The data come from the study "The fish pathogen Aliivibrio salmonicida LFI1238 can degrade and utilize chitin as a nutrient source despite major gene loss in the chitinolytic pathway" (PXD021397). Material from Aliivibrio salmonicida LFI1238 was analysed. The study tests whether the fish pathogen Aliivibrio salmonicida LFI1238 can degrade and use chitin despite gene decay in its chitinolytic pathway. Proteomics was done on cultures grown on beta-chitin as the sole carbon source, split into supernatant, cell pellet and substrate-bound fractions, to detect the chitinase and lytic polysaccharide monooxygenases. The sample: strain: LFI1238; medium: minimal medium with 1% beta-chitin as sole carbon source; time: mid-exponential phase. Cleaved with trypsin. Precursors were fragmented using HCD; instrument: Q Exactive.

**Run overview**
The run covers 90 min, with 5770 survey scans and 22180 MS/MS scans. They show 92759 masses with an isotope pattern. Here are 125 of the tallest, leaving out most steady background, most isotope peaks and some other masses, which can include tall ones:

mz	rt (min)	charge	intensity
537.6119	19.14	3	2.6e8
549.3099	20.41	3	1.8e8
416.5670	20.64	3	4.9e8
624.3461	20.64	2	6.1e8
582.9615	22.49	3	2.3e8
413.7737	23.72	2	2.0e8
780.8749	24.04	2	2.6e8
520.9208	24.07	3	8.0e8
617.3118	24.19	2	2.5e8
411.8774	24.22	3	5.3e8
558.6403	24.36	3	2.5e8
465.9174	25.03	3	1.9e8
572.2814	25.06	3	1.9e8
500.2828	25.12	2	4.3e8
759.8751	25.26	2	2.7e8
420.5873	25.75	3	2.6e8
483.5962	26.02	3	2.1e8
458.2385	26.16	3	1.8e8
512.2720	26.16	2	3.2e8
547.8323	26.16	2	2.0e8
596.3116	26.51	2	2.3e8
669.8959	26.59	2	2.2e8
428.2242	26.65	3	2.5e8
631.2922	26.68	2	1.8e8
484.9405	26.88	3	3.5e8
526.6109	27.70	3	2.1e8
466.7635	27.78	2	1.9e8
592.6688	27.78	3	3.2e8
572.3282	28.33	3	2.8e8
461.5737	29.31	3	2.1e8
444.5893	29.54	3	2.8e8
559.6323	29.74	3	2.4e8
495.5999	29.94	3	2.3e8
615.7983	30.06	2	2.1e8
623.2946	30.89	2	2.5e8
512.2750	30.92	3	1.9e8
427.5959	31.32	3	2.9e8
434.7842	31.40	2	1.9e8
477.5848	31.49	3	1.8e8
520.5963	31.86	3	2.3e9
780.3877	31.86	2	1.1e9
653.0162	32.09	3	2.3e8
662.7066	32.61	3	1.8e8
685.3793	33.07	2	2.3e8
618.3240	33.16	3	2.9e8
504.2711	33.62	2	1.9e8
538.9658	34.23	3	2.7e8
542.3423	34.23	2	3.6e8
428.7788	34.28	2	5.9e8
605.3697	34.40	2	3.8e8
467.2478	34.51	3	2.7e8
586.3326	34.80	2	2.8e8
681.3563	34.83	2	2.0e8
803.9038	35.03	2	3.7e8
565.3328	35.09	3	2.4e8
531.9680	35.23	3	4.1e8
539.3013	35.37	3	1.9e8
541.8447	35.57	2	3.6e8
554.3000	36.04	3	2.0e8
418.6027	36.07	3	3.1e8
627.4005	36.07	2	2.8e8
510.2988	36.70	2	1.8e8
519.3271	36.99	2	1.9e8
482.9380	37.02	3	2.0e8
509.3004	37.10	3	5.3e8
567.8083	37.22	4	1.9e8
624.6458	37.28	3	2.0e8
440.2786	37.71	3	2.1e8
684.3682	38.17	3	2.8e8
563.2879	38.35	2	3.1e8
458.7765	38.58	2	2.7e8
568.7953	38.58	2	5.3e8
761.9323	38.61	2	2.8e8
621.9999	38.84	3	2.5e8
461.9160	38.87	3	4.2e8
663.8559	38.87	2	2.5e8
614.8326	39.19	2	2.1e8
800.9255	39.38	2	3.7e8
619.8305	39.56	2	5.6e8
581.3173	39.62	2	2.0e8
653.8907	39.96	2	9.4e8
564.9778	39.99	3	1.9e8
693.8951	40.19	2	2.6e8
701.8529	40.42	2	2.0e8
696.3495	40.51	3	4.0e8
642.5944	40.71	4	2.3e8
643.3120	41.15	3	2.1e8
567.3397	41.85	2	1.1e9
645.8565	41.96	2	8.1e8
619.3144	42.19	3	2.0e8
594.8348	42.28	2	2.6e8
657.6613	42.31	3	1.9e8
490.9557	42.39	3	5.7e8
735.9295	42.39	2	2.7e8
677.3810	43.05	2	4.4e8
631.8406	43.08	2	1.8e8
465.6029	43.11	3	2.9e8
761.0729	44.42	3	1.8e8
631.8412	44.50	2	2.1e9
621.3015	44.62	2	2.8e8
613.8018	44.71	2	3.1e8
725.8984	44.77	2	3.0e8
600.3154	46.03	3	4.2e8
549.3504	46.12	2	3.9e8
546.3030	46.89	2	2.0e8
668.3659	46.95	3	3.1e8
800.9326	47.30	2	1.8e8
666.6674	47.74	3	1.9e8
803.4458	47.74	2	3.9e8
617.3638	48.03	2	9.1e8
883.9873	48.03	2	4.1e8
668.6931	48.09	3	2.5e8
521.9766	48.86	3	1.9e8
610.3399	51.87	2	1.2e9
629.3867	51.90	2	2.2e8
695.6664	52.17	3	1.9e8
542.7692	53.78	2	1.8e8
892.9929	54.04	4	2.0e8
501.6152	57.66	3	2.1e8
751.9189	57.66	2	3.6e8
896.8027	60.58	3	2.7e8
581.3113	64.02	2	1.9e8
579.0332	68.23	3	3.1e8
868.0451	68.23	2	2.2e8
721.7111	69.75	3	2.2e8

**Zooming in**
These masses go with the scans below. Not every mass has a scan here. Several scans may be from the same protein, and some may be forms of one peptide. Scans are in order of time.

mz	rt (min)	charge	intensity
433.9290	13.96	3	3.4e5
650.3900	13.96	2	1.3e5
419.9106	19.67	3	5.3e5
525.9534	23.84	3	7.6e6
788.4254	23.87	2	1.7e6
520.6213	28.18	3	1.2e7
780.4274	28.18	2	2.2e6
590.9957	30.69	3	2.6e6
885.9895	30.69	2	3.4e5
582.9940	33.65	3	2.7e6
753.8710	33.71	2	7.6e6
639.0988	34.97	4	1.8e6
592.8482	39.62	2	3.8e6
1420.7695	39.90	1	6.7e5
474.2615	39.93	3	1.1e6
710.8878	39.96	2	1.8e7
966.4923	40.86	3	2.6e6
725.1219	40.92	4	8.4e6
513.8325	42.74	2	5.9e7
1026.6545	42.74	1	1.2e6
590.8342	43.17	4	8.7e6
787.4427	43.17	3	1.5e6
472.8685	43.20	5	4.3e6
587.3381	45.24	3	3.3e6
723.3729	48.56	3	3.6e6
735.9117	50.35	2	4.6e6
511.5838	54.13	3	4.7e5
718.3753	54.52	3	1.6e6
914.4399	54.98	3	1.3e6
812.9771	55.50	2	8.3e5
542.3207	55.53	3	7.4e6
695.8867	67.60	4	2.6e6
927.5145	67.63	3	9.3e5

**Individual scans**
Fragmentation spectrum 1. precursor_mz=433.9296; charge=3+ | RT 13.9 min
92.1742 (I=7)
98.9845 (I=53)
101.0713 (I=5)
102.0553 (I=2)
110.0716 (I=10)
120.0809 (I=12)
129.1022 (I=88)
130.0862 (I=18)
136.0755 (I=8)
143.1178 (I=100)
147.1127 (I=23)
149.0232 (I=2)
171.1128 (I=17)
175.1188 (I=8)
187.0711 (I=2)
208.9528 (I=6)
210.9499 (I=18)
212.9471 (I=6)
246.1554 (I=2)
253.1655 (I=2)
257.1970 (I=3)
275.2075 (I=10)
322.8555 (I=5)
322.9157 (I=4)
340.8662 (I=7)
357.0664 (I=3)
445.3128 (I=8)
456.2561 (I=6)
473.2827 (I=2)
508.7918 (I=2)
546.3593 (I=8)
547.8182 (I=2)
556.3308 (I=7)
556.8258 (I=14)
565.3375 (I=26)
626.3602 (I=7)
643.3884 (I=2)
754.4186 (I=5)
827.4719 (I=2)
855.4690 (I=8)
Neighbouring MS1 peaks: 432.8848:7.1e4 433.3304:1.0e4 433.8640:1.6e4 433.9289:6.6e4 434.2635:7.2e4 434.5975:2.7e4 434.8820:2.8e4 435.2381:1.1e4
First choice: GLLRGEQTGLKK - 0.99
From: Transposase (VSAL_I0039, B6ENZ0)
Peaks accounted for:
147.1127,y1
275.2075,y2
445.3128,y4
546.3593,y5
508.7918,y9^2
565.3375,y10^2
171.1128,b2
626.3602,b6
754.4186,b7
855.4690,b8
129.1022,y1-H2O
130.0862,y1-NH3
257.1970,y2-H2O
556.3308,y10-H2O^2
556.8258,y10-NH3^2
143.1178,a2
827.4719,a8
187.0711,internal GE
456.2561,internal LRGE
101.0713,immonium Q
102.0553,immonium E

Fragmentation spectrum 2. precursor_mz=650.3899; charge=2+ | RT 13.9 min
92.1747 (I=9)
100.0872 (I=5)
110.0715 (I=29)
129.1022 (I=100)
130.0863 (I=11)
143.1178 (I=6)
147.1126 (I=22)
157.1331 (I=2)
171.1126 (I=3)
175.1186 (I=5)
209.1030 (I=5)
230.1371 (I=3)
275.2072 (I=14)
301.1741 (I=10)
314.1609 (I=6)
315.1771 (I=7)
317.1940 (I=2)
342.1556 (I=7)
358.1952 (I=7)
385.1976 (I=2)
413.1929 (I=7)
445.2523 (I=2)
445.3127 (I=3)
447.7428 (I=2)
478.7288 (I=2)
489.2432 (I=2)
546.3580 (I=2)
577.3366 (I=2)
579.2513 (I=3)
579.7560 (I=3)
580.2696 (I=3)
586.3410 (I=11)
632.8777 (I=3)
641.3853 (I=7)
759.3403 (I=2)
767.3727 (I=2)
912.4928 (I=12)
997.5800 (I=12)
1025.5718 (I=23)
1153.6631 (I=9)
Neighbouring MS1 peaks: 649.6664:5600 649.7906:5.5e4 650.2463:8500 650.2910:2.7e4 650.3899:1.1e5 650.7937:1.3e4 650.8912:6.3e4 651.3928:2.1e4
The same neutral mass as scan 1, at another charge and at about the same time. The peaks in common include that scan's b2, y1, y2, y4 and y5.
First choice: GLLRGEQTGLKK - 0.99
From: Transposase (VSAL_I0039, B6ENZ0)
Peaks accounted for:
147.1126,y1
275.2072,y2
445.3127,y4
546.3580,y5
171.1126,b2
912.4928,b9
1025.5718,b10
1153.6631,b11
577.3366,b11^2
129.1022,y1-H2O
130.0863,y1-NH3
447.7428,b9-H2O^2
143.1178,a2
997.5800,a10
641.3853,parent-H2O^2

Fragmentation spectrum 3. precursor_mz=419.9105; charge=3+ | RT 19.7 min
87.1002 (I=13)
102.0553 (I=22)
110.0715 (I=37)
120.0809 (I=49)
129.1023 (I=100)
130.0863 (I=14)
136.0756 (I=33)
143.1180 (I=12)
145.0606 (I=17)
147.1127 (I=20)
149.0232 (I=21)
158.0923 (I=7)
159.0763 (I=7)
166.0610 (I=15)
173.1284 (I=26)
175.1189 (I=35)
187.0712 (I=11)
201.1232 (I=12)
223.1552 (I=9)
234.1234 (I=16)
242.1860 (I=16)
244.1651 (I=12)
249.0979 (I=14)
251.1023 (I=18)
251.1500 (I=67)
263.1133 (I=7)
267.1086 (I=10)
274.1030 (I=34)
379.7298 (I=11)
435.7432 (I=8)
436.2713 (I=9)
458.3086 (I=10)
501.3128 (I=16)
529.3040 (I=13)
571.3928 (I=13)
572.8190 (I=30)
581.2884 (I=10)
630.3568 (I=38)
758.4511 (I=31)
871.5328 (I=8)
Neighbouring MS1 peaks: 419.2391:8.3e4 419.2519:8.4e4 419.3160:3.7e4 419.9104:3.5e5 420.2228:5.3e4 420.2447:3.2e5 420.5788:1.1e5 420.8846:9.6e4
First choice: LSGEIKELNVR - 0.99
From: Organic solvent efflux pump (Periplasmic linker protein component) (VSAL_I1352, B6EKF3)
Peaks accounted for:
175.1189,y1
501.3128,y4
630.3568,y5
758.4511,y6
379.7298,y6^2
871.5328,y7
436.2713,y7^2
529.3040,y9^2
572.8190,y10^2
201.1232,b2
158.0923,y1-NH3
173.1284,a2
274.1030,internal SGE
102.0553,immonium E

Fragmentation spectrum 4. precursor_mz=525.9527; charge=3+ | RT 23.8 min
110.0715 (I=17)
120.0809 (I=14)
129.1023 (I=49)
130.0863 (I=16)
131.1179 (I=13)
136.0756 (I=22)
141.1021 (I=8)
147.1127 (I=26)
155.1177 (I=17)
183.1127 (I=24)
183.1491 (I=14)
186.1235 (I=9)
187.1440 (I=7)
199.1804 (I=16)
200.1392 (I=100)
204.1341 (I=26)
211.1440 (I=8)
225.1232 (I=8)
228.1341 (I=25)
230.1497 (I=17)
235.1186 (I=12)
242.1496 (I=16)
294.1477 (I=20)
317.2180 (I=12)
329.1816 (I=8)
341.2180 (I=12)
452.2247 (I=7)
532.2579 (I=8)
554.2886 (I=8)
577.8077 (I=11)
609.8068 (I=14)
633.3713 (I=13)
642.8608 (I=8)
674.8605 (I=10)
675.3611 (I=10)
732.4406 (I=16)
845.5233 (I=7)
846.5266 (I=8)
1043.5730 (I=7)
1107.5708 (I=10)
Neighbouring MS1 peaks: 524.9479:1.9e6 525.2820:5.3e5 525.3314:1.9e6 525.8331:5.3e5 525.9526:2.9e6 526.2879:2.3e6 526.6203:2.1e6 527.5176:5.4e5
First choice: NLLQSGVDKDVIM[+15.9949]K - 0.90
From: Transposase (VSAL_I0039, B6ENZ0)
Peaks accounted for:
147.1127,y1
294.1477,y2
1107.5708,y10
554.2886,y10^2
674.8605,y12^2
228.1341,b2
341.2180,b3
129.1023,y1-H2O
130.0863,y1-NH3
230.1497,y2-CH4SO
1043.5730,y10-CH4SO
609.8068,y11-NH3^2
642.8608,y12-CH4SO^2
200.1392,a2
329.1816,internal LQS
675.3611,y12^2+i

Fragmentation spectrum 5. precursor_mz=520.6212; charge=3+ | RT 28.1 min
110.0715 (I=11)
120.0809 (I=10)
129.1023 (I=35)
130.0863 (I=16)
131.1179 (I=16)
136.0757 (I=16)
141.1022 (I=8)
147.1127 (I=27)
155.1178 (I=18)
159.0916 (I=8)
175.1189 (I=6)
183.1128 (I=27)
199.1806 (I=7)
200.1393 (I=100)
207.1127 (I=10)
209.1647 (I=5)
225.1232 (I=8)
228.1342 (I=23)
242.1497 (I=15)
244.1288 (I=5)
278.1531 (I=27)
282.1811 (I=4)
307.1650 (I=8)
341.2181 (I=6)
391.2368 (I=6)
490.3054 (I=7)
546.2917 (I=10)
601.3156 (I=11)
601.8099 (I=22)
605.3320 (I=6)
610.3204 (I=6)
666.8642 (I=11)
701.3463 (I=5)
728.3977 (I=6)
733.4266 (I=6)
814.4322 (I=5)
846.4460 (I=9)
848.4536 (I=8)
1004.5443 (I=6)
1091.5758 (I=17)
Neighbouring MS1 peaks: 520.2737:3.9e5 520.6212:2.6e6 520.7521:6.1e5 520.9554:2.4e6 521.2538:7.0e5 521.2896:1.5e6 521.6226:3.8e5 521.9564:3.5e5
Compared with scan 4, the neutral mass is about 15.99 Da lighter. Recurring here: that scan's b2, b3 and y1. Moved by the same mass, divided by the ion's charge: that scan's y2 to 278.1531, y10 to 1091.5758, y10^2 to 546.2917, y12^2 to 666.8642.
First choice: NLLQSGVDKDVIMK - 0.99
From: Transposase (VSAL_I0039, B6ENZ0)
Peaks accounted for:
147.1127,y1
278.1531,y2
391.2368,y3
490.3054,y4
605.3320,y5
733.4266,y6
848.4536,y7
1004.5443,y9
1091.5758,y10
546.2917,y10^2
610.3204,y11^2
666.8642,y12^2
228.1342,b2
341.2181,b3
129.1023,y1-H2O
130.0863,y1-NH3
601.3156,y11-H2O^2
601.8099,y11-NH3^2
200.1393,a2
242.1497,internal LQ
244.1288,internal DK

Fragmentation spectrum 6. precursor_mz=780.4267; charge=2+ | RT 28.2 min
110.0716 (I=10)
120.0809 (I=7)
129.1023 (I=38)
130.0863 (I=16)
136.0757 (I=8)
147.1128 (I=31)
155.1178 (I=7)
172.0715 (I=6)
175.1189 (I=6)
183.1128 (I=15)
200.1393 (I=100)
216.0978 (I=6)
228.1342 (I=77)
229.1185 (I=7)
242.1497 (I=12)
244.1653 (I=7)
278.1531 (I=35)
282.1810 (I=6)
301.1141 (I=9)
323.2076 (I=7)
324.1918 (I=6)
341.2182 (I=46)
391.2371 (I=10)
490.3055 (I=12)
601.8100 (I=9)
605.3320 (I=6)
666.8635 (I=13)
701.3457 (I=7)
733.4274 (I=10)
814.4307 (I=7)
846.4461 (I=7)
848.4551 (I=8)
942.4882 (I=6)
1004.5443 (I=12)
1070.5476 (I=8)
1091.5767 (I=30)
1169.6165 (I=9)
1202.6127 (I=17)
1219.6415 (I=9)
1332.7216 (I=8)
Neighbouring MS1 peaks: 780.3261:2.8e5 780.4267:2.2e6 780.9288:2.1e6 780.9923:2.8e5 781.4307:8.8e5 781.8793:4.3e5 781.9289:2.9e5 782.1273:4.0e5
Same neutral mass as scan 5, at another charge and at about the same time. The peaks in common include that scan's y3, y4, y5, y6, y7, y9, y10 and y12^2.
First choice: NLLQSGVDKDVIMK - 0.99
From: Transposase (VSAL_I0039, B6ENZ0)
Peaks accounted for:
147.1128,y1
278.1531,y2
391.2371,y3
490.3055,y4
605.3320,y5
733.4274,y6
848.4551,y7
1004.5443,y9
1091.5767,y10
1219.6415,y11
1332.7216,y12
666.8635,y12^2
228.1342,b2
341.2182,b3
1070.5476,b10
1169.6165,b11
129.1023,y1-H2O
130.0863,y1-NH3
1202.6127,y11-NH3
601.8100,y11-NH3^2
323.2076,b3-H2O
324.1918,b3-NH3
200.1393,a2
216.0978,internal QS
242.1497,internal LQ

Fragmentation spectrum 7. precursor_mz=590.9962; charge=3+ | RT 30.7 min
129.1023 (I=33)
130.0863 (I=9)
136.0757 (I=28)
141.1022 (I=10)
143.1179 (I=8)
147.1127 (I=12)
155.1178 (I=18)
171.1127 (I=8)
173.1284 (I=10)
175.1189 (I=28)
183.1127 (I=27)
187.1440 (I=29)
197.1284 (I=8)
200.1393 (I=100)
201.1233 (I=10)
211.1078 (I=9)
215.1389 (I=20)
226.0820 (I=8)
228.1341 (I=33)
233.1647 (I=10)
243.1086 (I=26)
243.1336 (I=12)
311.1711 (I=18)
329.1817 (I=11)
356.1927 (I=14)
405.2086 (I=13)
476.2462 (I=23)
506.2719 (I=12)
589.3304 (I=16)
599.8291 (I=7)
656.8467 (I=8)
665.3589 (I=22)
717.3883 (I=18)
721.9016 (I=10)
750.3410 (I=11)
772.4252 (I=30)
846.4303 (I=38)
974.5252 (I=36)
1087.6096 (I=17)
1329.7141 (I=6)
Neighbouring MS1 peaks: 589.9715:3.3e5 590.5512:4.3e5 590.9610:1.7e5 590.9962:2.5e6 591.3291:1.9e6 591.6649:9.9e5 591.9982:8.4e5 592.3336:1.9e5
First choice: NLTINQLKEQLATER - 0.99
From: Membrane protein (VSAL_II0066, B6EQ53)
Peaks accounted for:
175.1189,y1
405.2086,y3
476.2462,y4
589.3304,y5
717.3883,y6
846.4303,y7
974.5252,y8
1087.6096,y9
1329.7141,y11
665.3589,y11^2
721.9016,y12^2
772.4252,y13^2
228.1341,b2
329.1817,b3
599.8291,y10-NH3^2
656.8467,y11-NH3^2
211.1078,b2-NH3
311.1711,b3-H2O
200.1393,a2
187.1440,internal LT-CO
197.1284,internal LT-H2O
215.1389,internal LT
243.1086,internal NQ
356.1927,internal INQ

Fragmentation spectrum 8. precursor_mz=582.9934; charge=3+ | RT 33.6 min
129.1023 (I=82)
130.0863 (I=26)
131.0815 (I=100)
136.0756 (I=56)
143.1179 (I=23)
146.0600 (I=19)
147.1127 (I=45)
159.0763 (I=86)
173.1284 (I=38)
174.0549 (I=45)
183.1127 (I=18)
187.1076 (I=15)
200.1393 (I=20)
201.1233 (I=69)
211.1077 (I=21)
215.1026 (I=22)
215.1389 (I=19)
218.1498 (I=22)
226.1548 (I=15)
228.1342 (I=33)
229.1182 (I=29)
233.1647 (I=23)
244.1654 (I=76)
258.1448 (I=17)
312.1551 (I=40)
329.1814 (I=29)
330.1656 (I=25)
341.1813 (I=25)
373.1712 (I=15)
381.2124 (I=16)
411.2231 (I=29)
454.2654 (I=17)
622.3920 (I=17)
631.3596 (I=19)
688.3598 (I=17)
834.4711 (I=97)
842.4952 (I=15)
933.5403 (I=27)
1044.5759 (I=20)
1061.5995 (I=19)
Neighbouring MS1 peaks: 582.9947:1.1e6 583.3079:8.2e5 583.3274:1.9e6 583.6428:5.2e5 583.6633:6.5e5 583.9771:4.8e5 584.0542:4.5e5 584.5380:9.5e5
First choice: SAVDITVQVPDKLYAK - 0.99
From: Organic solvent efflux pump (Periplasmic linker protein component) (VSAL_I1352, B6EKF3)
Peaks accounted for:
147.1127,y1
218.1498,y2
381.2124,y3
622.3920,y5
834.4711,y7
933.5403,y8
1061.5995,y9
631.3596,y11^2
159.0763,b2
258.1448,b3
373.1712,b4
129.1023,y1-H2O
130.0863,y1-NH3
200.1393,y2-H2O
201.1233,y2-NH3
1044.5759,y9-NH3
131.0815,a2
187.1076,internal VD-CO
215.1026,internal VD
215.1389,internal IT
228.1342,internal VQ
229.1182,internal DI
312.1551,internal VPD
329.1814,internal TVQ
330.1656,internal DIT
341.1813,internal PDK
454.2654,internal PDKL
136.0756,immonium Y

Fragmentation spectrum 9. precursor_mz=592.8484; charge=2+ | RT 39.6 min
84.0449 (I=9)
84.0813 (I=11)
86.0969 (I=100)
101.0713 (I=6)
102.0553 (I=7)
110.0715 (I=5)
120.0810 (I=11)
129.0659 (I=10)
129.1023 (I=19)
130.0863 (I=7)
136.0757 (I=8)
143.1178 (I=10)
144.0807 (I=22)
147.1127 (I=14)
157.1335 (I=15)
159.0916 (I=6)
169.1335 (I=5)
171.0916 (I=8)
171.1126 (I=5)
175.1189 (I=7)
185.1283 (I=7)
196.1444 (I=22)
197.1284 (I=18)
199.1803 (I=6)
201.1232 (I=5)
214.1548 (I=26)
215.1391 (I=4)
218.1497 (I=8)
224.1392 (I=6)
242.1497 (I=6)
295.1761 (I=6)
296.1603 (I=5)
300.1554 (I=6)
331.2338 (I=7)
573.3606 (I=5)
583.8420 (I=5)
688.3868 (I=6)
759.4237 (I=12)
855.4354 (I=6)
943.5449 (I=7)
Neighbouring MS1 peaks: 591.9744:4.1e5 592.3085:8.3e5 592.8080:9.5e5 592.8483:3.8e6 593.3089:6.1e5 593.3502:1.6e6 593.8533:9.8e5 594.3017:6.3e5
First choice: QIALADLELAK - 0.99
From: Organic solvent efflux pump (Periplasmic linker protein component) (VSAL_I1352, B6EKF3)
Peaks accounted for:
147.1127,y1
218.1497,y2
331.2338,y3
573.3606,y5
688.3868,y6
759.4237,y7
943.5449,y9
242.1497,b2
129.1023,y1-H2O
130.0863,y1-NH3
201.1232,y2-NH3
224.1392,b2-H2O
295.1761,b3-H2O
296.1603,b3-NH3
101.0713,a1
214.1548,a2
583.8420,parent-H2O^2
157.1335,internal IA-CO
185.1283,internal IA
300.1554,internal LAD
84.0449,immonium E-H2O
84.0813,immonium K-NH3
86.0969,immonium L/I
102.0553,immonium E

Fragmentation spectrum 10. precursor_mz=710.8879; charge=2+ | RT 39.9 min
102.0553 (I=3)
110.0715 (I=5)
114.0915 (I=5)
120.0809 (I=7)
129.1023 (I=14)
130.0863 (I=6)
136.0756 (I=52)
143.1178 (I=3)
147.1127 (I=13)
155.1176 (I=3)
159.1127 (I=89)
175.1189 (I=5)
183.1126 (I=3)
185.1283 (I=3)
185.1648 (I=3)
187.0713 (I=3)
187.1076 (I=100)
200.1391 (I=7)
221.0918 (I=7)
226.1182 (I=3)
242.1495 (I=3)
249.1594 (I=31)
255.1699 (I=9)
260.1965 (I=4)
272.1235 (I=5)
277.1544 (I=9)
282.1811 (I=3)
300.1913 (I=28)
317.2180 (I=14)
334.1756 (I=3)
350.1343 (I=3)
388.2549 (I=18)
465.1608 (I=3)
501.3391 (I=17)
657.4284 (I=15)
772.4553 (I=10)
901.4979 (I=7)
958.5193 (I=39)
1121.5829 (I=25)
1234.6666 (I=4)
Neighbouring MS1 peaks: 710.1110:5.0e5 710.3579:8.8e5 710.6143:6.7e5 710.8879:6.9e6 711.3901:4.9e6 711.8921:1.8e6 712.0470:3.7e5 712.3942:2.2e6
First choice: SVIYGEDGVLAGLK - 0.99
From: 6-phosphogluconate dehydrogenase, NAD-binding (VSAL_II0284, B6EQR0)
Peaks accounted for:
147.1127,y1
260.1965,y2
317.2180,y3
388.2549,y4
501.3391,y5
657.4284,y7
772.4553,y8
901.4979,y9
958.5193,y10
1121.5829,y11
1234.6666,y12
187.1076,b2
300.1913,b3
129.1023,y1-H2O
130.0863,y1-NH3
282.1811,b3-H2O
159.1127,a2
185.1283,internal LA
187.0713,internal GE
221.0918,internal YG
242.1495,internal LAG
249.1594,internal IY-CO
272.1235,internal DGV
277.1544,internal IY
334.1756,internal IYG
350.1343,internal YGE
465.1608,internal YGED
102.0553,immonium E
136.0756,immonium Y

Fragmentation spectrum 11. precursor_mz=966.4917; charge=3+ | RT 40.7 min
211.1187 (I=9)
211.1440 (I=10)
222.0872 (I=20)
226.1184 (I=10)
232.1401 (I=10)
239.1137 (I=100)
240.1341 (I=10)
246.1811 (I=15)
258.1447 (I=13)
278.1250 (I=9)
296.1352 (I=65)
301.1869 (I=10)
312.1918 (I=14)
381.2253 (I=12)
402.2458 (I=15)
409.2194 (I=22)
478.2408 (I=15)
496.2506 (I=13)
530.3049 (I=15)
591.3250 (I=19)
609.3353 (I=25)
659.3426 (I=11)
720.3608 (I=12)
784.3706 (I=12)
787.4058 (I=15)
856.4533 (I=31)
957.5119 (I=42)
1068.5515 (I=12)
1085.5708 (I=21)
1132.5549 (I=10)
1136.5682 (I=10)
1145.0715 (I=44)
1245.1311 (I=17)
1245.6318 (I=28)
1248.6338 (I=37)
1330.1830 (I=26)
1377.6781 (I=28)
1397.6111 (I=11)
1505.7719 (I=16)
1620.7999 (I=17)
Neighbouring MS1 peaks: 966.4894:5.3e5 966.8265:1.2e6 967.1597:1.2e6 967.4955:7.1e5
First choice: THGISLPLTEEVDKEYQGLQEQGLGR - 0.99
From: 6-phosphogluconate dehydrogenase, NAD-binding (VSAL_II0284, B6EQR0)
Peaks accounted for:
232.1401,y2
402.2458,y4
530.3049,y5
659.3426,y6
787.4058,y7
957.5119,y9
1085.5708,y10
1248.6338,y11
1377.6781,y12
1505.7719,y13
1620.7999,y14
1145.0715,y20^2
1245.1311,y22^2
1330.1830,y24^2
239.1137,b2
296.1352,b3
409.2194,b4
496.2506,b5
609.3353,b6
1068.5515,y10-NH3
1136.5682,y20-NH3^2
278.1250,b3-H2O
478.2408,b5-H2O
591.3250,b6-H2O
211.1187,a2
381.2253,a4
211.1440,internal LP
240.1341,internal KE-H2O
258.1447,internal KE
312.1918,internal PLT
1245.6318,y22^2+i

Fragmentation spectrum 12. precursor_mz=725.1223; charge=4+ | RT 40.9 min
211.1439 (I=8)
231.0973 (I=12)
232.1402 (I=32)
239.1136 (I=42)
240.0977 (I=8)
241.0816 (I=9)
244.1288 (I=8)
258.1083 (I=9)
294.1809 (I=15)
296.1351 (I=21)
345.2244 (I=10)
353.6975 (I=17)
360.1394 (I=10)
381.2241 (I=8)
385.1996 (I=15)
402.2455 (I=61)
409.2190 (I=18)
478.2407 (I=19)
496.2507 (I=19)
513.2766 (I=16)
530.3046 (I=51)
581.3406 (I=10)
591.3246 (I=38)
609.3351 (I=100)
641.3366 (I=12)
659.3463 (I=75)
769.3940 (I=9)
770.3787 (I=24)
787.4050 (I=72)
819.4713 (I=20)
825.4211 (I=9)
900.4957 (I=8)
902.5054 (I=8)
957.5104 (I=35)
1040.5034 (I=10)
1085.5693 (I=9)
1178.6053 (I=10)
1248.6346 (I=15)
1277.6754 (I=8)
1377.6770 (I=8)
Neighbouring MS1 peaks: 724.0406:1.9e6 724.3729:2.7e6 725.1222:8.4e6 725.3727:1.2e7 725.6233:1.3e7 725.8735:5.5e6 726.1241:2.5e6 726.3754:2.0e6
The same neutral mass as scan 11, at another charge and at about the same time. Shared peaks include scan 11's y4, y5, y6, y7, y9, y10, y11 and y12.
First choice: THGISLPLTEEVDKEYQGLQEQGLGR - 0.99
From: 6-phosphogluconate dehydrogenase, NAD-binding (VSAL_II0284, B6EQR0)
Peaks accounted for:
232.1402,y2
345.2244,y3
402.2455,y4
530.3046,y5
659.3463,y6
787.4050,y7
900.4957,y8
957.5104,y9
1085.5693,y10
1248.6346,y11
1377.6770,y12
239.1136,b2
296.1351,b3
409.2190,b4
496.2507,b5
609.3351,b6
353.6975,b7^2
819.4713,b8
1178.6053,b11
1277.6754,b12
825.4211,b15^2
513.2766,y5-NH3
641.3366,y6-H2O
769.3940,y7-H2O
770.3787,y7-NH3
385.1996,y7-H2O^2
478.2407,b5-H2O
591.3246,b6-H2O
902.5054,b9-H2O
381.2241,a4
581.3406,a6
211.1439,internal LP
231.0973,internal TE
240.0977,internal QE-H2O
244.1288,internal DK
258.1083,internal QE
360.1394,internal TEE

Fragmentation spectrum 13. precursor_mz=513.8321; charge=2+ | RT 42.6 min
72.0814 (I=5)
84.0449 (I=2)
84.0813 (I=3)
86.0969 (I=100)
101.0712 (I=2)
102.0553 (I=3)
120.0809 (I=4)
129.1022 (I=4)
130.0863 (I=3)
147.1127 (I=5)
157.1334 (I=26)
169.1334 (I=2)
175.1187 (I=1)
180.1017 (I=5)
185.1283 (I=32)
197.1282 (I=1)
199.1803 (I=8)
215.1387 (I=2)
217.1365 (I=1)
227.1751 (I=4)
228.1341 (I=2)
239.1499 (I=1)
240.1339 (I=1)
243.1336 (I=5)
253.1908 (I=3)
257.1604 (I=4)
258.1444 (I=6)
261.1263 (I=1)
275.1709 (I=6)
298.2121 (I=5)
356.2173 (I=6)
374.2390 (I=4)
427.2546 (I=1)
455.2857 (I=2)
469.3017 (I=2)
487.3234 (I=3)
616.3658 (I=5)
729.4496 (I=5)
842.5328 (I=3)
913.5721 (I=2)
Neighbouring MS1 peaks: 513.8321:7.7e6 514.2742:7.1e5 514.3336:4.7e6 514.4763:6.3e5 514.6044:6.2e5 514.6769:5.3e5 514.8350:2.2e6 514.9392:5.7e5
First choice: IALLELVQK - 0.99
From: Transposase (VSAL_I0039, B6ENZ0)
Peaks accounted for:
147.1127,y1
275.1709,y2
374.2390,y3
487.3234,y4
616.3658,y5
729.4496,y6
842.5328,y7
913.5721,y8
185.1283,b2
298.2121,b3
129.1022,y1-H2O
130.0863,y1-NH3
257.1604,y2-H2O
258.1444,y2-NH3
157.1334,a2
199.1803,internal LL-CO
215.1387,internal LE-CO
227.1751,internal LL
228.1341,internal VQ
243.1336,internal LE
356.2173,internal LLE
427.2546,internal ALLE
455.2857,internal LELV
469.3017,internal LLEL
72.0814,immonium V
84.0449,immonium E-H2O
84.0813,immonium K-NH3
86.0969,immonium L/I
101.0712,immonium Q
102.0553,immonium E

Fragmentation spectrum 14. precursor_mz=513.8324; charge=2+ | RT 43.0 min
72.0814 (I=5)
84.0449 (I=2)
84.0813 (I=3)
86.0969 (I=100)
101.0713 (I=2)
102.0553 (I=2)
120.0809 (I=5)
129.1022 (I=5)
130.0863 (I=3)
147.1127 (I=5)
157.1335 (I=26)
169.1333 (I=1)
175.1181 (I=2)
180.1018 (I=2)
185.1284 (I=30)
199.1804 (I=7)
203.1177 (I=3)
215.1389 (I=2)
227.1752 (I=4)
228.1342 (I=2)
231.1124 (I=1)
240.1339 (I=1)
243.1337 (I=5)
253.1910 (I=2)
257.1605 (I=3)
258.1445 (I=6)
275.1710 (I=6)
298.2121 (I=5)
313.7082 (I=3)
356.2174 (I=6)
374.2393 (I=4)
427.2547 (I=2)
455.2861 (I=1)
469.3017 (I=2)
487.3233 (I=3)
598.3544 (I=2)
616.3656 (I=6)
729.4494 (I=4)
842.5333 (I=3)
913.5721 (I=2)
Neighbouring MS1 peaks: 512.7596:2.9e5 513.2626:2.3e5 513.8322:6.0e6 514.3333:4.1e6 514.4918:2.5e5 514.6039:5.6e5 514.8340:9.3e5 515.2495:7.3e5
Same precursor as scan 13 and at about the same time. Recurring here: that scan's y1, y2, y3, y4, y5, y6, y7 and y8.
First choice: IALLELVQK - 0.99
From: Transposase (VSAL_I0039, B6ENZ0)
Peaks accounted for:
147.1127,y1
275.1710,y2
374.2393,y3
487.3233,y4
616.3656,y5
729.4494,y6
842.5333,y7
913.5721,y8
185.1284,b2
298.2121,b3
129.1022,y1-H2O
130.0863,y1-NH3
257.1605,y2-H2O
258.1445,y2-NH3
598.3544,y5-H2O
157.1335,a2
199.1804,internal LL-CO
215.1389,internal LE-CO
227.1752,internal LL
228.1342,internal VQ
243.1337,internal LE
356.2174,internal LLE
427.2547,internal ALLE
455.2861,internal LELV
469.3017,internal LLEL
72.0814,immonium V
84.0449,immonium E-H2O
84.0813,immonium K-NH3
86.0969,immonium L/I
101.0713,immonium Q
102.0553,immonium E

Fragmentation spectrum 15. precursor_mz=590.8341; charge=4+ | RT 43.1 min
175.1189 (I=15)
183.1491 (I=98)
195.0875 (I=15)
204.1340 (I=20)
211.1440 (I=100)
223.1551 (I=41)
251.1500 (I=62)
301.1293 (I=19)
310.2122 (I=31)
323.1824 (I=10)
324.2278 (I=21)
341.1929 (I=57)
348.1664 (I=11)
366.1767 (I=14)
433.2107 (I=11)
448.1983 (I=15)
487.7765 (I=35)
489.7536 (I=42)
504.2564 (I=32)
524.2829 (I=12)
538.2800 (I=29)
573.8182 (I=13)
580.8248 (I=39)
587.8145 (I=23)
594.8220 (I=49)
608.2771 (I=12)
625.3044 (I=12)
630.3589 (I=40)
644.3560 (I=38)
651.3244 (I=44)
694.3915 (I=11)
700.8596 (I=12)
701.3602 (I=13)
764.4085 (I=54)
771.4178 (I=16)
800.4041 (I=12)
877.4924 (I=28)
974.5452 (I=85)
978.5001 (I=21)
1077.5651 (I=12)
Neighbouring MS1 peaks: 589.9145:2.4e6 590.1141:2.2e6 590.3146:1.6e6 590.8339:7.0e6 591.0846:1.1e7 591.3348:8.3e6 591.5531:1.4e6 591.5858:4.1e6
First choice: HLDAGNKELPLVVPLLFYHGK - 0.99
From: Transposase (VSAL_I0039, B6ENZ0)
Peaks accounted for:
204.1340,y2
341.1929,y3
504.2564,y4
651.3244,y5
764.4085,y6
877.4924,y7
974.5452,y8
487.7765,y8^2
251.1500,b2
366.1767,b3
608.2771,b6
433.2107,b8^2
978.5001,b9
489.7536,b9^2
538.2800,b10^2
594.8220,b11^2
644.3560,b12^2
323.1824,y3-H2O
348.1664,b3-H2O
223.1551,a2
183.1491,internal LP-CO
195.0875,internal HG
211.1440,internal LP
301.1293,internal YH
310.2122,internal PLV
324.2278,internal LPL
448.1983,internal FYH
771.4178,internal PLLFYH

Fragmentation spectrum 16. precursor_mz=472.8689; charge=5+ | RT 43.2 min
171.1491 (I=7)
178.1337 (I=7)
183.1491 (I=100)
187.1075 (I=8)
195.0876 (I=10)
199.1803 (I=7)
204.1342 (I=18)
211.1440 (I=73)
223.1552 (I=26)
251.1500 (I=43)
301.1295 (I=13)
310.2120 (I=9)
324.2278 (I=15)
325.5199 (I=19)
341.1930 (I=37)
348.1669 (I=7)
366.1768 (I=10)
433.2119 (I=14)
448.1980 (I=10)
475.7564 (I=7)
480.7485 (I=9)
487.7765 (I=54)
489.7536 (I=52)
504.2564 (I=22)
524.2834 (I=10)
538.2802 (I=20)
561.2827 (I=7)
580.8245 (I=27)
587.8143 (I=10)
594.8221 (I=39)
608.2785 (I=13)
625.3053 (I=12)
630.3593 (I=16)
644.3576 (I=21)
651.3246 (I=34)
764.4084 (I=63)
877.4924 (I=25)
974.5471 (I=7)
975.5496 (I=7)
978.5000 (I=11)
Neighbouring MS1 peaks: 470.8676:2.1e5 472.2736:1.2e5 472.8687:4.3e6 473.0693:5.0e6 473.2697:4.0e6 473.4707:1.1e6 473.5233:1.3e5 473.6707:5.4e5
The same neutral mass as scan 15, in a different charge state and at about the same time. The peaks in common include that scan's y2, y3, y4, y5, y6, y7, y8 and y8^2.
First choice: HLDAGNKELPLVVPLLFYHGK - 0.99
From: Transposase (VSAL_I0039, B6ENZ0)
Peaks accounted for:
204.1342,y2
341.1930,y3
504.2564,y4
651.3246,y5
764.4084,y6
877.4924,y7
974.5471,y8
487.7765,y8^2
325.5199,y8^3
251.1500,b2
366.1768,b3
608.2785,b6
433.2119,b8^2
978.5000,b9
489.7536,b9^2
538.2802,b10^2
594.8221,b11^2
644.3576,b12^2
187.1075,y2-NH3
348.1669,b3-H2O
480.7485,b9-H2O^2
223.1552,a2
183.1491,internal LP-CO
195.0876,internal HG
211.1440,internal LP
301.1295,internal YH
310.2120,internal PLV
324.2278,internal LPL
448.1980,internal FYH
561.2827,internal LFYH
975.5496,y8+i

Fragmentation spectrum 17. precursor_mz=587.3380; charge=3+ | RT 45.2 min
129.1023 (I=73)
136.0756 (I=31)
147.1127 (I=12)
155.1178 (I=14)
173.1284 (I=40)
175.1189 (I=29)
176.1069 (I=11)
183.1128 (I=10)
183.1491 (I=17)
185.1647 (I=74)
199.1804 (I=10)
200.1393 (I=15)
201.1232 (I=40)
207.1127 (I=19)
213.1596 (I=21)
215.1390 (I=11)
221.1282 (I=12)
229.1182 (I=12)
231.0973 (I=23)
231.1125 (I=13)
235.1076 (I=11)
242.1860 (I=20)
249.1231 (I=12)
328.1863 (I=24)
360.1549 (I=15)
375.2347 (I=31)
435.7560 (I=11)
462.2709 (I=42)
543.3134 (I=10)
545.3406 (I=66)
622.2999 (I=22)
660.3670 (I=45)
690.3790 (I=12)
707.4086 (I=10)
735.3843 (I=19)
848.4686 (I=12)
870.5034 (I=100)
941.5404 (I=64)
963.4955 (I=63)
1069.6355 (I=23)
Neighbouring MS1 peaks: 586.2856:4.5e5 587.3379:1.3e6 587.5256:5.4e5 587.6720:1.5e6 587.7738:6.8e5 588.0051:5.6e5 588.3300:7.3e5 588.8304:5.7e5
First choice: LSFTELKAPIDGIISR - 0.99
From: Organic solvent efflux pump (Periplasmic linker protein component) (VSAL_I1352, B6EKF3)
Peaks accounted for:
175.1189,y1
375.2347,y3
545.3406,y5
660.3670,y6
870.5034,y8
435.7560,y8^2
941.5404,y9
1069.6355,y10
201.1232,b2
462.2709,y9-H2O^2
183.1128,b2-H2O
173.1284,a2
200.1393,internal KA
207.1127,internal SF-CO
221.1282,internal FT-CO
229.1182,internal ID
231.0973,internal TE
231.1125,internal FT-H2O
235.1076,internal SF
242.1860,internal LK
249.1231,internal FT
Likely co-fragmented peptide: VIDLIC[+57.0215]PFAK (2+), giving y1 147.1127, b2 213.1596, b3 328.1863, y5 622.2999, y6 735.3843, y7 848.4686, y8 963.4955

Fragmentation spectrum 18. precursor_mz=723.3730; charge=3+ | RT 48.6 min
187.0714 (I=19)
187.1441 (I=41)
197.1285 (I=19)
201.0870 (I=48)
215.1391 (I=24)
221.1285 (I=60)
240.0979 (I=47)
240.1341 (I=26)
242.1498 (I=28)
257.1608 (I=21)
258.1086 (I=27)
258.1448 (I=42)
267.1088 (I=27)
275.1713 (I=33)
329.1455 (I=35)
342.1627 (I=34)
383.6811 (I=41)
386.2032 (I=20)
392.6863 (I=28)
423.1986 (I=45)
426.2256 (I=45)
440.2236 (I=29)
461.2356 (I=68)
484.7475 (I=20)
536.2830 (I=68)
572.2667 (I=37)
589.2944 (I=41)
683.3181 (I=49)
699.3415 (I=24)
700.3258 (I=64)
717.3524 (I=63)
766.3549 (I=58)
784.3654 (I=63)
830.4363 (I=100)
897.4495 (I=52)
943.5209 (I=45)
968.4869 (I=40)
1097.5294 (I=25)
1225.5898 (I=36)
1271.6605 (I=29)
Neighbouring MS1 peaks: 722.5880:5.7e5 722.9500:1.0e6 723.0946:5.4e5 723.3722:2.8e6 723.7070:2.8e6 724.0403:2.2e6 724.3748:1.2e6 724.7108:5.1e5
First choice: HEGVLM[+15.9949]TIAEQLIQQGEQK - 0.99
From: Transposase (VSAL_I0039, B6ENZ0)
Peaks accounted for:
275.1713,y2
461.2356,y4
589.2944,y5
717.3524,y6
830.4363,y7
943.5209,y8
1271.6605,y11
267.1088,b2
423.1986,b4
536.2830,b5
683.3181,b6
342.1627,b6^2
784.3654,b7
392.6863,b7^2
897.4495,b8
968.4869,b9
484.7475,b9^2
1097.5294,b10
1225.5898,b11
257.1608,y2-H2O
258.1448,y2-NH3
386.2032,y3-H2O
572.2667,y5-NH3
699.3415,y6-H2O
700.3258,y6-NH3
766.3549,b7-H2O
383.6811,b7-H2O^2
440.2236,b8-H2O^2
187.0714,internal EG
187.1441,internal TI-CO
197.1285,internal TI-H2O
201.0870,internal AE
215.1391,internal TI
240.0979,internal EQ-H2O
242.1498,internal QL
258.1086,internal EQ
329.1455,internal AEQ

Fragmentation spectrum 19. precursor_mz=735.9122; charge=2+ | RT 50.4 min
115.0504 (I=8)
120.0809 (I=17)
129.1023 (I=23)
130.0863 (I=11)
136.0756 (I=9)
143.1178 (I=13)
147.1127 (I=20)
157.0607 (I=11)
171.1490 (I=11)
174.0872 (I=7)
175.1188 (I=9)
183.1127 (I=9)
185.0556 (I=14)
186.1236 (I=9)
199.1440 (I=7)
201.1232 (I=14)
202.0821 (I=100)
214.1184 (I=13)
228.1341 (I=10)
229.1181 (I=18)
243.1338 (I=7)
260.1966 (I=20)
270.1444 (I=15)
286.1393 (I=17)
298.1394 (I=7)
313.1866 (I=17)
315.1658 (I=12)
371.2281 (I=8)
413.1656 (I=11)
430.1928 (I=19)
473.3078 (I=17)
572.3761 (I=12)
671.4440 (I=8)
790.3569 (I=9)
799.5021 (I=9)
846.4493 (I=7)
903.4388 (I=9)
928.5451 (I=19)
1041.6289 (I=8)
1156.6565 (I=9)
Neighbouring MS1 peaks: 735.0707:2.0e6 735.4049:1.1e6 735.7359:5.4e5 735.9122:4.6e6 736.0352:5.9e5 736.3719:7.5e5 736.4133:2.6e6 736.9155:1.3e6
First choice: SNLDIEQVVNVLK - 0.99
From: a variant or close relative of 6-phosphogluconate dehydrogenase, NAD-binding (VSAL_II0284, B6EQR0)
Peaks accounted for:
147.1127,y1
260.1966,y2
473.3078,y4
572.3761,y5
671.4440,y6
799.5021,y7
928.5451,y8
1041.6289,y9
1156.6565,y10
202.0821,b2
315.1658,b3
430.1928,b4
129.1023,y1-H2O
130.0863,y1-NH3
185.0556,b2-NH3
298.1394,b3-NH3
413.1656,b4-NH3
174.0872,a2
171.1490,internal VV-CO
186.1236,internal VN-CO
199.1440,internal VV
201.1232,internal LD-CO
214.1184,internal VN
228.1341,internal NL
229.1181,internal LD
243.1338,internal IE
313.1866,internal VVN

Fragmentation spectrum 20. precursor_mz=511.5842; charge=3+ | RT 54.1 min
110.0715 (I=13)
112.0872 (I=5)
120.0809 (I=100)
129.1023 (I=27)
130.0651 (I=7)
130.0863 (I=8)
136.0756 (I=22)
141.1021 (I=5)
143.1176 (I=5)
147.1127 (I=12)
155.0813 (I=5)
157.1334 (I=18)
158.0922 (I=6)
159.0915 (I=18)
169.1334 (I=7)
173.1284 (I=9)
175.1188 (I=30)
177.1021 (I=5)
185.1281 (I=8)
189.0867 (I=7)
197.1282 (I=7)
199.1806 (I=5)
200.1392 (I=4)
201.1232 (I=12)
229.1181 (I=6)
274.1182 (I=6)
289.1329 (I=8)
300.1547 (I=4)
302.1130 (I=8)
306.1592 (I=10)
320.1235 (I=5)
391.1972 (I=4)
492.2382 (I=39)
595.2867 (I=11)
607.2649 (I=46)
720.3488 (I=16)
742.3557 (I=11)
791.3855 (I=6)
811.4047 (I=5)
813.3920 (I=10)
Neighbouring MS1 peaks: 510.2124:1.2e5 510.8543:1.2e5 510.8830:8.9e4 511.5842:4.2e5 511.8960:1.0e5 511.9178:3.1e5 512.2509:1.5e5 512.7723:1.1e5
First choice: KFDFGFAIDWMR - 0.99
From: 6-phosphogluconate dehydrogenase, NAD-binding (VSAL_II0284, B6EQR0)
Peaks accounted for:
175.1188,y1
306.1592,y2
492.2382,y3
607.2649,y4
720.3488,y5
791.3855,y6
391.1972,b3
595.2867,b5
742.3557,b6
813.3920,b7
158.0922,y1-NH3
289.1329,y2-NH3
157.1334,internal AI-CO
185.1281,internal AI
201.1232,internal ID-CO
229.1181,internal ID
274.1182,internal DW-CO
300.1547,internal AID
302.1130,internal DW
320.1235,internal DFG
112.0872,immonium R-NH3
120.0809,immonium F
159.0915,immonium W

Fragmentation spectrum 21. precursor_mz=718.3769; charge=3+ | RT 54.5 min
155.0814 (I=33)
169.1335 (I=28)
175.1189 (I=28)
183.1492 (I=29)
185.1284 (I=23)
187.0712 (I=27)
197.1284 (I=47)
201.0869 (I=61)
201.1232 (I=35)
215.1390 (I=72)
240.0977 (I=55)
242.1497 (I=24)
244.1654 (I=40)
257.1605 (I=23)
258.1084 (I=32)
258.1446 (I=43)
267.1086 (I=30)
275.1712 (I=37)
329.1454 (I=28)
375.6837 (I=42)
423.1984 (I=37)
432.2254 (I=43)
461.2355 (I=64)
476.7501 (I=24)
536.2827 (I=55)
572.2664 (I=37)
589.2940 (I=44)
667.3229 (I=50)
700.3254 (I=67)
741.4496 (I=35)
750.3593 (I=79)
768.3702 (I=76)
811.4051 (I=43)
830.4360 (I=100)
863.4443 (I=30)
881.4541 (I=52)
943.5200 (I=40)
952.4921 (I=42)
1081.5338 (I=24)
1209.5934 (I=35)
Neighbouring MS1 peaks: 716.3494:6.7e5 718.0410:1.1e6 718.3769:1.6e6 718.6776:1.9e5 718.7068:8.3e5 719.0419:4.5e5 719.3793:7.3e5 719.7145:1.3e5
First choice: HEGVLMTIAEQLIQQGEQK selected as M+1 - 0.99
From: Transposase (VSAL_I0039, B6ENZ0)
Peaks accounted for:
275.1712,y2
461.2355,y4
589.2940,y5
830.4360,y7
943.5200,y8
267.1086,b2
423.1984,b4
536.2827,b5
667.3229,b6
768.3702,b7
881.4541,b8
952.4921,b9
476.7501,b9^2
1081.5338,b10
1209.5934,b11
257.1605,y2-H2O
258.1446,y2-NH3
572.2664,y5-NH3
700.3254,y6-NH3
750.3593,b7-H2O
375.6837,b7-H2O^2
863.4443,b8-H2O
432.2254,b8-H2O^2
185.1284,internal IA
187.0712,internal EG
197.1284,internal TI-H2O
201.0869,internal AE
215.1390,internal TI
240.0977,internal EQ-H2O
242.1497,internal QL
258.1084,internal EQ
329.1454,internal AEQ

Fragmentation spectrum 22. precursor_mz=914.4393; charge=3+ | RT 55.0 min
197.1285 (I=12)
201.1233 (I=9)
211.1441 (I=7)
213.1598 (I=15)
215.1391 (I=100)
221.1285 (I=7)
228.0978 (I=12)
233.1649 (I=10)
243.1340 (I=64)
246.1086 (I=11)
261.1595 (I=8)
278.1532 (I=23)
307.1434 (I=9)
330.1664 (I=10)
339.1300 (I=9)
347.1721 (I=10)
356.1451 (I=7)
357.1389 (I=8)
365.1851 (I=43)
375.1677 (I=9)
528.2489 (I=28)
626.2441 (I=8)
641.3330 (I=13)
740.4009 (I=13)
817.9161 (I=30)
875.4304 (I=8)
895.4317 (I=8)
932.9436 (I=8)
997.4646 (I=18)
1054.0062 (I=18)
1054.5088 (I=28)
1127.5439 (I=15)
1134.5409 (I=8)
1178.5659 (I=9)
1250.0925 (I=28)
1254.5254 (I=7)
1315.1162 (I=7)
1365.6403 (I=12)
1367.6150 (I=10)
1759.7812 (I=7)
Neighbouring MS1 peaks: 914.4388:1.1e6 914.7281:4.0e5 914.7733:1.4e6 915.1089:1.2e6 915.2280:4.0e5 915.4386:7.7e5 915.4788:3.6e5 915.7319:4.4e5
First choice: LESGTFLEDDLRPYYSDVLYSMK - 0.99
From: Transposase (VSAL_I0039, B6ENZ0)
Peaks accounted for:
278.1532,y2
365.1851,y3
528.2489,y4
641.3330,y5
740.4009,y6
1365.6403,y11
817.9161,y13^2
875.4304,y14^2
932.9436,y15^2
997.4646,y16^2
1054.0062,y17^2
1127.5439,y18^2
1250.0925,y21^2
243.1340,b2
330.1664,b3
347.1721,y3-H2O
215.1391,a2
213.1598,internal VL
228.0978,internal SGT-H2O
233.1649,internal FL-CO
246.1086,internal SGT
261.1595,internal FL
626.2441,internal PYYSD
1054.5088,y17^2+i

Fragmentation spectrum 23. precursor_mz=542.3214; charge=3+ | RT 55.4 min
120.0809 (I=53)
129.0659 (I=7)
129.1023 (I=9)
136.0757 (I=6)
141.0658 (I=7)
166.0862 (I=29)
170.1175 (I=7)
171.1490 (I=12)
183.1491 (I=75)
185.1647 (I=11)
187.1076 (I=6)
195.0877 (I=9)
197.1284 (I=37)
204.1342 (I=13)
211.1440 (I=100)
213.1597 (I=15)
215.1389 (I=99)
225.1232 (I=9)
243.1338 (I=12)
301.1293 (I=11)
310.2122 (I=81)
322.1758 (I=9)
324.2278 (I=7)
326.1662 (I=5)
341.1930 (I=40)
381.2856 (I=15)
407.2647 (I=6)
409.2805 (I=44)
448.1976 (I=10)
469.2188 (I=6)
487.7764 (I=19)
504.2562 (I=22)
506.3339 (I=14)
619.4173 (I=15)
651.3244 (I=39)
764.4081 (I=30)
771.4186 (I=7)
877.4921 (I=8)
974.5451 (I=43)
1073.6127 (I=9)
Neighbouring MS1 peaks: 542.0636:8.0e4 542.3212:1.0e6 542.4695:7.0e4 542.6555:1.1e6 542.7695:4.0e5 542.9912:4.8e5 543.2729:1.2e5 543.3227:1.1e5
Compared with scan 15, the neutral mass is about 735.36 Da lighter. Shared peaks include that scan's y2, y3, y4, y5, y6, y7, y8 and y8^2. Moved by the same mass: scan 15's b9 to 243.1338 (b2 here).
First choice: ELPLVVPLLFYHGK - 0.99
From: Transposase (VSAL_I0039, B6ENZ0)
Peaks accounted for:
204.1342,y2
341.1930,y3
504.2562,y4
651.3244,y5
326.1662,y5^2
764.4081,y6
877.4921,y7
974.5451,y8
487.7764,y8^2
1073.6127,y9
243.1338,b2
129.1023,y1-H2O
187.1076,y2-NH3
225.1232,b2-H2O
322.1758,b3-H2O
215.1389,a2
183.1491,internal LP-CO
185.1647,internal LV-CO
195.0877,internal HG
197.1284,internal VP
211.1440,internal LP
213.1597,internal LV
301.1293,internal YH
310.2122,internal PLV
324.2278,internal LPL
409.2805,internal PLVV
448.1976,internal FYH
506.3339,internal PLVVP
619.4173,internal PLVVPL
771.4186,internal PLLFYH
120.0809,immonium F
136.0757,immonium Y

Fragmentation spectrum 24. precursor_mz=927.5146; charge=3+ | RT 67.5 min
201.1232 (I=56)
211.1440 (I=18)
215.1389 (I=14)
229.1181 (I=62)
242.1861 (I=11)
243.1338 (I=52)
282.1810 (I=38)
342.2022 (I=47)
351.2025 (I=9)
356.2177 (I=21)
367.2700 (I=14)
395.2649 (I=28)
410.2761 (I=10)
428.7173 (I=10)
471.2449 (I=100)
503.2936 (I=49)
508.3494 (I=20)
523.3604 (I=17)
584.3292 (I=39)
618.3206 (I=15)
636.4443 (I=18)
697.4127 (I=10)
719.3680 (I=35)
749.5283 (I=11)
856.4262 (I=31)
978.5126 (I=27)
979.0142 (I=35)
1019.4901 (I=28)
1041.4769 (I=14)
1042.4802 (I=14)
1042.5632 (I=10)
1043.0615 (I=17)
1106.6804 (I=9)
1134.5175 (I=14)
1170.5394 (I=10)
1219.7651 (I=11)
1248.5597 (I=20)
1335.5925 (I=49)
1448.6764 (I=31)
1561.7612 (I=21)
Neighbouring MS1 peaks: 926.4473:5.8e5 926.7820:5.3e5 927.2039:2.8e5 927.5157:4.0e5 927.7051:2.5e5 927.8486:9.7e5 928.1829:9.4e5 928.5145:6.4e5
First choice: DIIEIIKPLAILLSNDYHTDSQIR - 0.99
From: Transposase (VSAL_I0039, B6ENZ0)
Peaks accounted for:
503.2936,y4
618.3206,y5
719.3680,y6
856.4262,y7
428.7173,y7^2
1019.4901,y8
1134.5175,y9
1248.5597,y10
1335.5925,y11
1448.6764,y12
1561.7612,y13
978.5126,y17^2
1042.5632,y18^2
229.1181,b2
342.2022,b3
471.2449,b4
584.3292,b5
697.4127,b6
1106.6804,b10
1219.7651,b11
201.1232,a2
211.1440,internal PL
215.1389,internal IE-CO
242.1861,internal IK
243.1338,internal IE
282.1810,internal PLA
356.2177,internal IIE
395.2649,internal PLAI
410.2761,internal KPLA
508.3494,internal PLAIL
979.0142,y17^2+i
1043.0615,y18^2+i

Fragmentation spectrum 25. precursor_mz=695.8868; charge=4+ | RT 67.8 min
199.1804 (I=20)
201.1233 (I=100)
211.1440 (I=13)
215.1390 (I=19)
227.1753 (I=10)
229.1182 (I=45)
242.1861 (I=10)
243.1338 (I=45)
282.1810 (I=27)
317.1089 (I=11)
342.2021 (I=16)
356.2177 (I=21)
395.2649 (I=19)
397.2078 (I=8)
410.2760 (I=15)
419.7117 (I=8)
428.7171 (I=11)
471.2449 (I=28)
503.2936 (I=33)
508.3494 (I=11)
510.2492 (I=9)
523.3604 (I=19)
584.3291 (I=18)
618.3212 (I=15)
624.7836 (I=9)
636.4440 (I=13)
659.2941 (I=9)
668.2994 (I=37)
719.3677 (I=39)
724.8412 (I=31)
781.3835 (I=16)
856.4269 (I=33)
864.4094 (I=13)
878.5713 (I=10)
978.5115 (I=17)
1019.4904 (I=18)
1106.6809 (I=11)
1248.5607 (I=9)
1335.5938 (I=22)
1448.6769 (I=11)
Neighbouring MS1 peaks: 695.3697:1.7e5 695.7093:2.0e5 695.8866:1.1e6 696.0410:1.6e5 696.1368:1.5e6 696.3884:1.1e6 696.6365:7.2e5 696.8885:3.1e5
Same neutral mass as scan 24, at another charge and at about the same time. The peaks in common include scan 24's y6, y7, y7^2, y8, y10, y11, y12 and y17^2.
First choice: DIIEIIKPLAILLSNDYHTDSQIR - 0.99
From: Transposase (VSAL_I0039, B6ENZ0)
Peaks accounted for:
503.2936,y4
618.3212,y5
719.3677,y6
856.4269,y7
428.7171,y7^2
1019.4904,y8
510.2492,y8^2
1248.5607,y10
624.7836,y10^2
1335.5938,y11
668.2994,y11^2
1448.6769,y12
724.8412,y12^2
781.3835,y13^2
978.5115,y17^2
229.1182,b2
342.2021,b3
471.2449,b4
584.3291,b5
1106.6809,b10
419.7117,y7-H2O^2
659.2941,y11-H2O^2
201.1233,a2
199.1804,internal II-CO
211.1440,internal PL
215.1390,internal IE-CO
227.1753,internal II
242.1861,internal IK
243.1338,internal IE
282.1810,internal PLA
317.1089,internal SND
356.2177,internal IIE
395.2649,internal PLAI
410.2760,internal KPLA
508.3494,internal PLAIL

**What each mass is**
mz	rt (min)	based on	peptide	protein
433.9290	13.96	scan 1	GLLRGEQTGLKK	Transposase (B6ENZ0)
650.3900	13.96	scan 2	GLLRGEQTGLKK	Transposase (B6ENZ0)
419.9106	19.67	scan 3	LSGEIKELNVR	Organic solvent efflux pump (Periplasmic linker protein component) (B6EKF3)
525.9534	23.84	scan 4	NLLQSGVDKDVIM[+15.9949]K	Transposase (B6ENZ0)
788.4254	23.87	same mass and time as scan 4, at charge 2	NLLQSGVDKDVIM[+15.9949]K	Transposase (B6ENZ0)
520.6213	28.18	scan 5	NLLQSGVDKDVIMK	Transposase (B6ENZ0)
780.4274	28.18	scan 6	NLLQSGVDKDVIMK	Transposase (B6ENZ0)
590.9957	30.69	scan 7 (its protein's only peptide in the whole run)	NLTINQLKEQLATER	Membrane protein (B6EQ53) (rests on one peptide)
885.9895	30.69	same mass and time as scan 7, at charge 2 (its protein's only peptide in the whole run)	NLTINQLKEQLATER	Membrane protein (B6EQ53) (rests on one peptide)
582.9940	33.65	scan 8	SAVDITVQVPDKLYAK	Organic solvent efflux pump (Periplasmic linker protein component) (B6EKF3)
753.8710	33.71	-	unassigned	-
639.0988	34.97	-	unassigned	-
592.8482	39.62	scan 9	QIALADLELAK	Organic solvent efflux pump (Periplasmic linker protein component) (B6EKF3)
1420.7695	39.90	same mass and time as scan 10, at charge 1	SVIYGEDGVLAGLK	6-phosphogluconate dehydrogenase, NAD-binding (B6EQR0)
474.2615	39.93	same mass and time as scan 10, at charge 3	SVIYGEDGVLAGLK	6-phosphogluconate dehydrogenase, NAD-binding (B6EQR0)
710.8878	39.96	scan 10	SVIYGEDGVLAGLK	6-phosphogluconate dehydrogenase, NAD-binding (B6EQR0)
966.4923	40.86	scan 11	THGISLPLTEEVDKEYQGLQEQGLGR	6-phosphogluconate dehydrogenase, NAD-binding (B6EQR0)
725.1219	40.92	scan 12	THGISLPLTEEVDKEYQGLQEQGLGR	6-phosphogluconate dehydrogenase, NAD-binding (B6EQR0)
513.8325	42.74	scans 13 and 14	IALLELVQK	Transposase (B6ENZ0)
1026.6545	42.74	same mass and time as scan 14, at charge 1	IALLELVQK	Transposase (B6ENZ0)
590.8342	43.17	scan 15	HLDAGNKELPLVVPLLFYHGK	Transposase (B6ENZ0)
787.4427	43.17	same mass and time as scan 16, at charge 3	HLDAGNKELPLVVPLLFYHGK	Transposase (B6ENZ0)
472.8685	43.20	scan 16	HLDAGNKELPLVVPLLFYHGK	Transposase (B6ENZ0)
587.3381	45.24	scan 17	LSFTELKAPIDGIISR	Organic solvent efflux pump (Periplasmic linker protein component) (B6EKF3)
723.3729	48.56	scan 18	HEGVLM[+15.9949]TIAEQLIQQGEQK	Transposase (B6ENZ0)
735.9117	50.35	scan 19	SNLDIEQVVNVLK	a variant or close relative of 6-phosphogluconate dehydrogenase, NAD-binding (B6EQR0)
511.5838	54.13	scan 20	KFDFGFAIDWMR	6-phosphogluconate dehydrogenase, NAD-binding (B6EQR0)
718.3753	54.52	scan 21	HEGVLMTIAEQLIQQGEQK selected as M+1	Transposase (B6ENZ0)
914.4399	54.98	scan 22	LESGTFLEDDLRPYYSDVLYSMK	Transposase (B6ENZ0)
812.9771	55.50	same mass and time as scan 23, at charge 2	ELPLVVPLLFYHGK	Transposase (B6ENZ0)
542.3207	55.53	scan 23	ELPLVVPLLFYHGK	Transposase (B6ENZ0)
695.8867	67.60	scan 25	DIIEIIKPLAILLSNDYHTDSQIR	Transposase (B6ENZ0)
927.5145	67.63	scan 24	DIIEIIKPLAILLSNDYHTDSQIR	Transposase (B6ENZ0)

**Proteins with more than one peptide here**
- Scans 1, 2, 4, 5, 6, 13, 14, 15, 16, 18, 21, 22, 23, 24 and 25: 8 peptides of Transposase (VSAL_I0039, B6ENZ0). These scans cover residues 47-69, 106-126, 173-181, 187-210, 239-269 and 289-302 of its 316 residues.
- Scans 3, 8, 9 and 17: 4 peptides of Organic solvent efflux pump (Periplasmic linker protein component) (VSAL_I1352, B6EKF3). These scans cover residues 65-75, 137-147, 150-165 and 187-202 of its 359 residues.
- Scans 10, 11, 12, 19 and 20: 4 peptides of 6-phosphogluconate dehydrogenase, NAD-binding (VSAL_II0284, B6EQR0) or of its close relatives.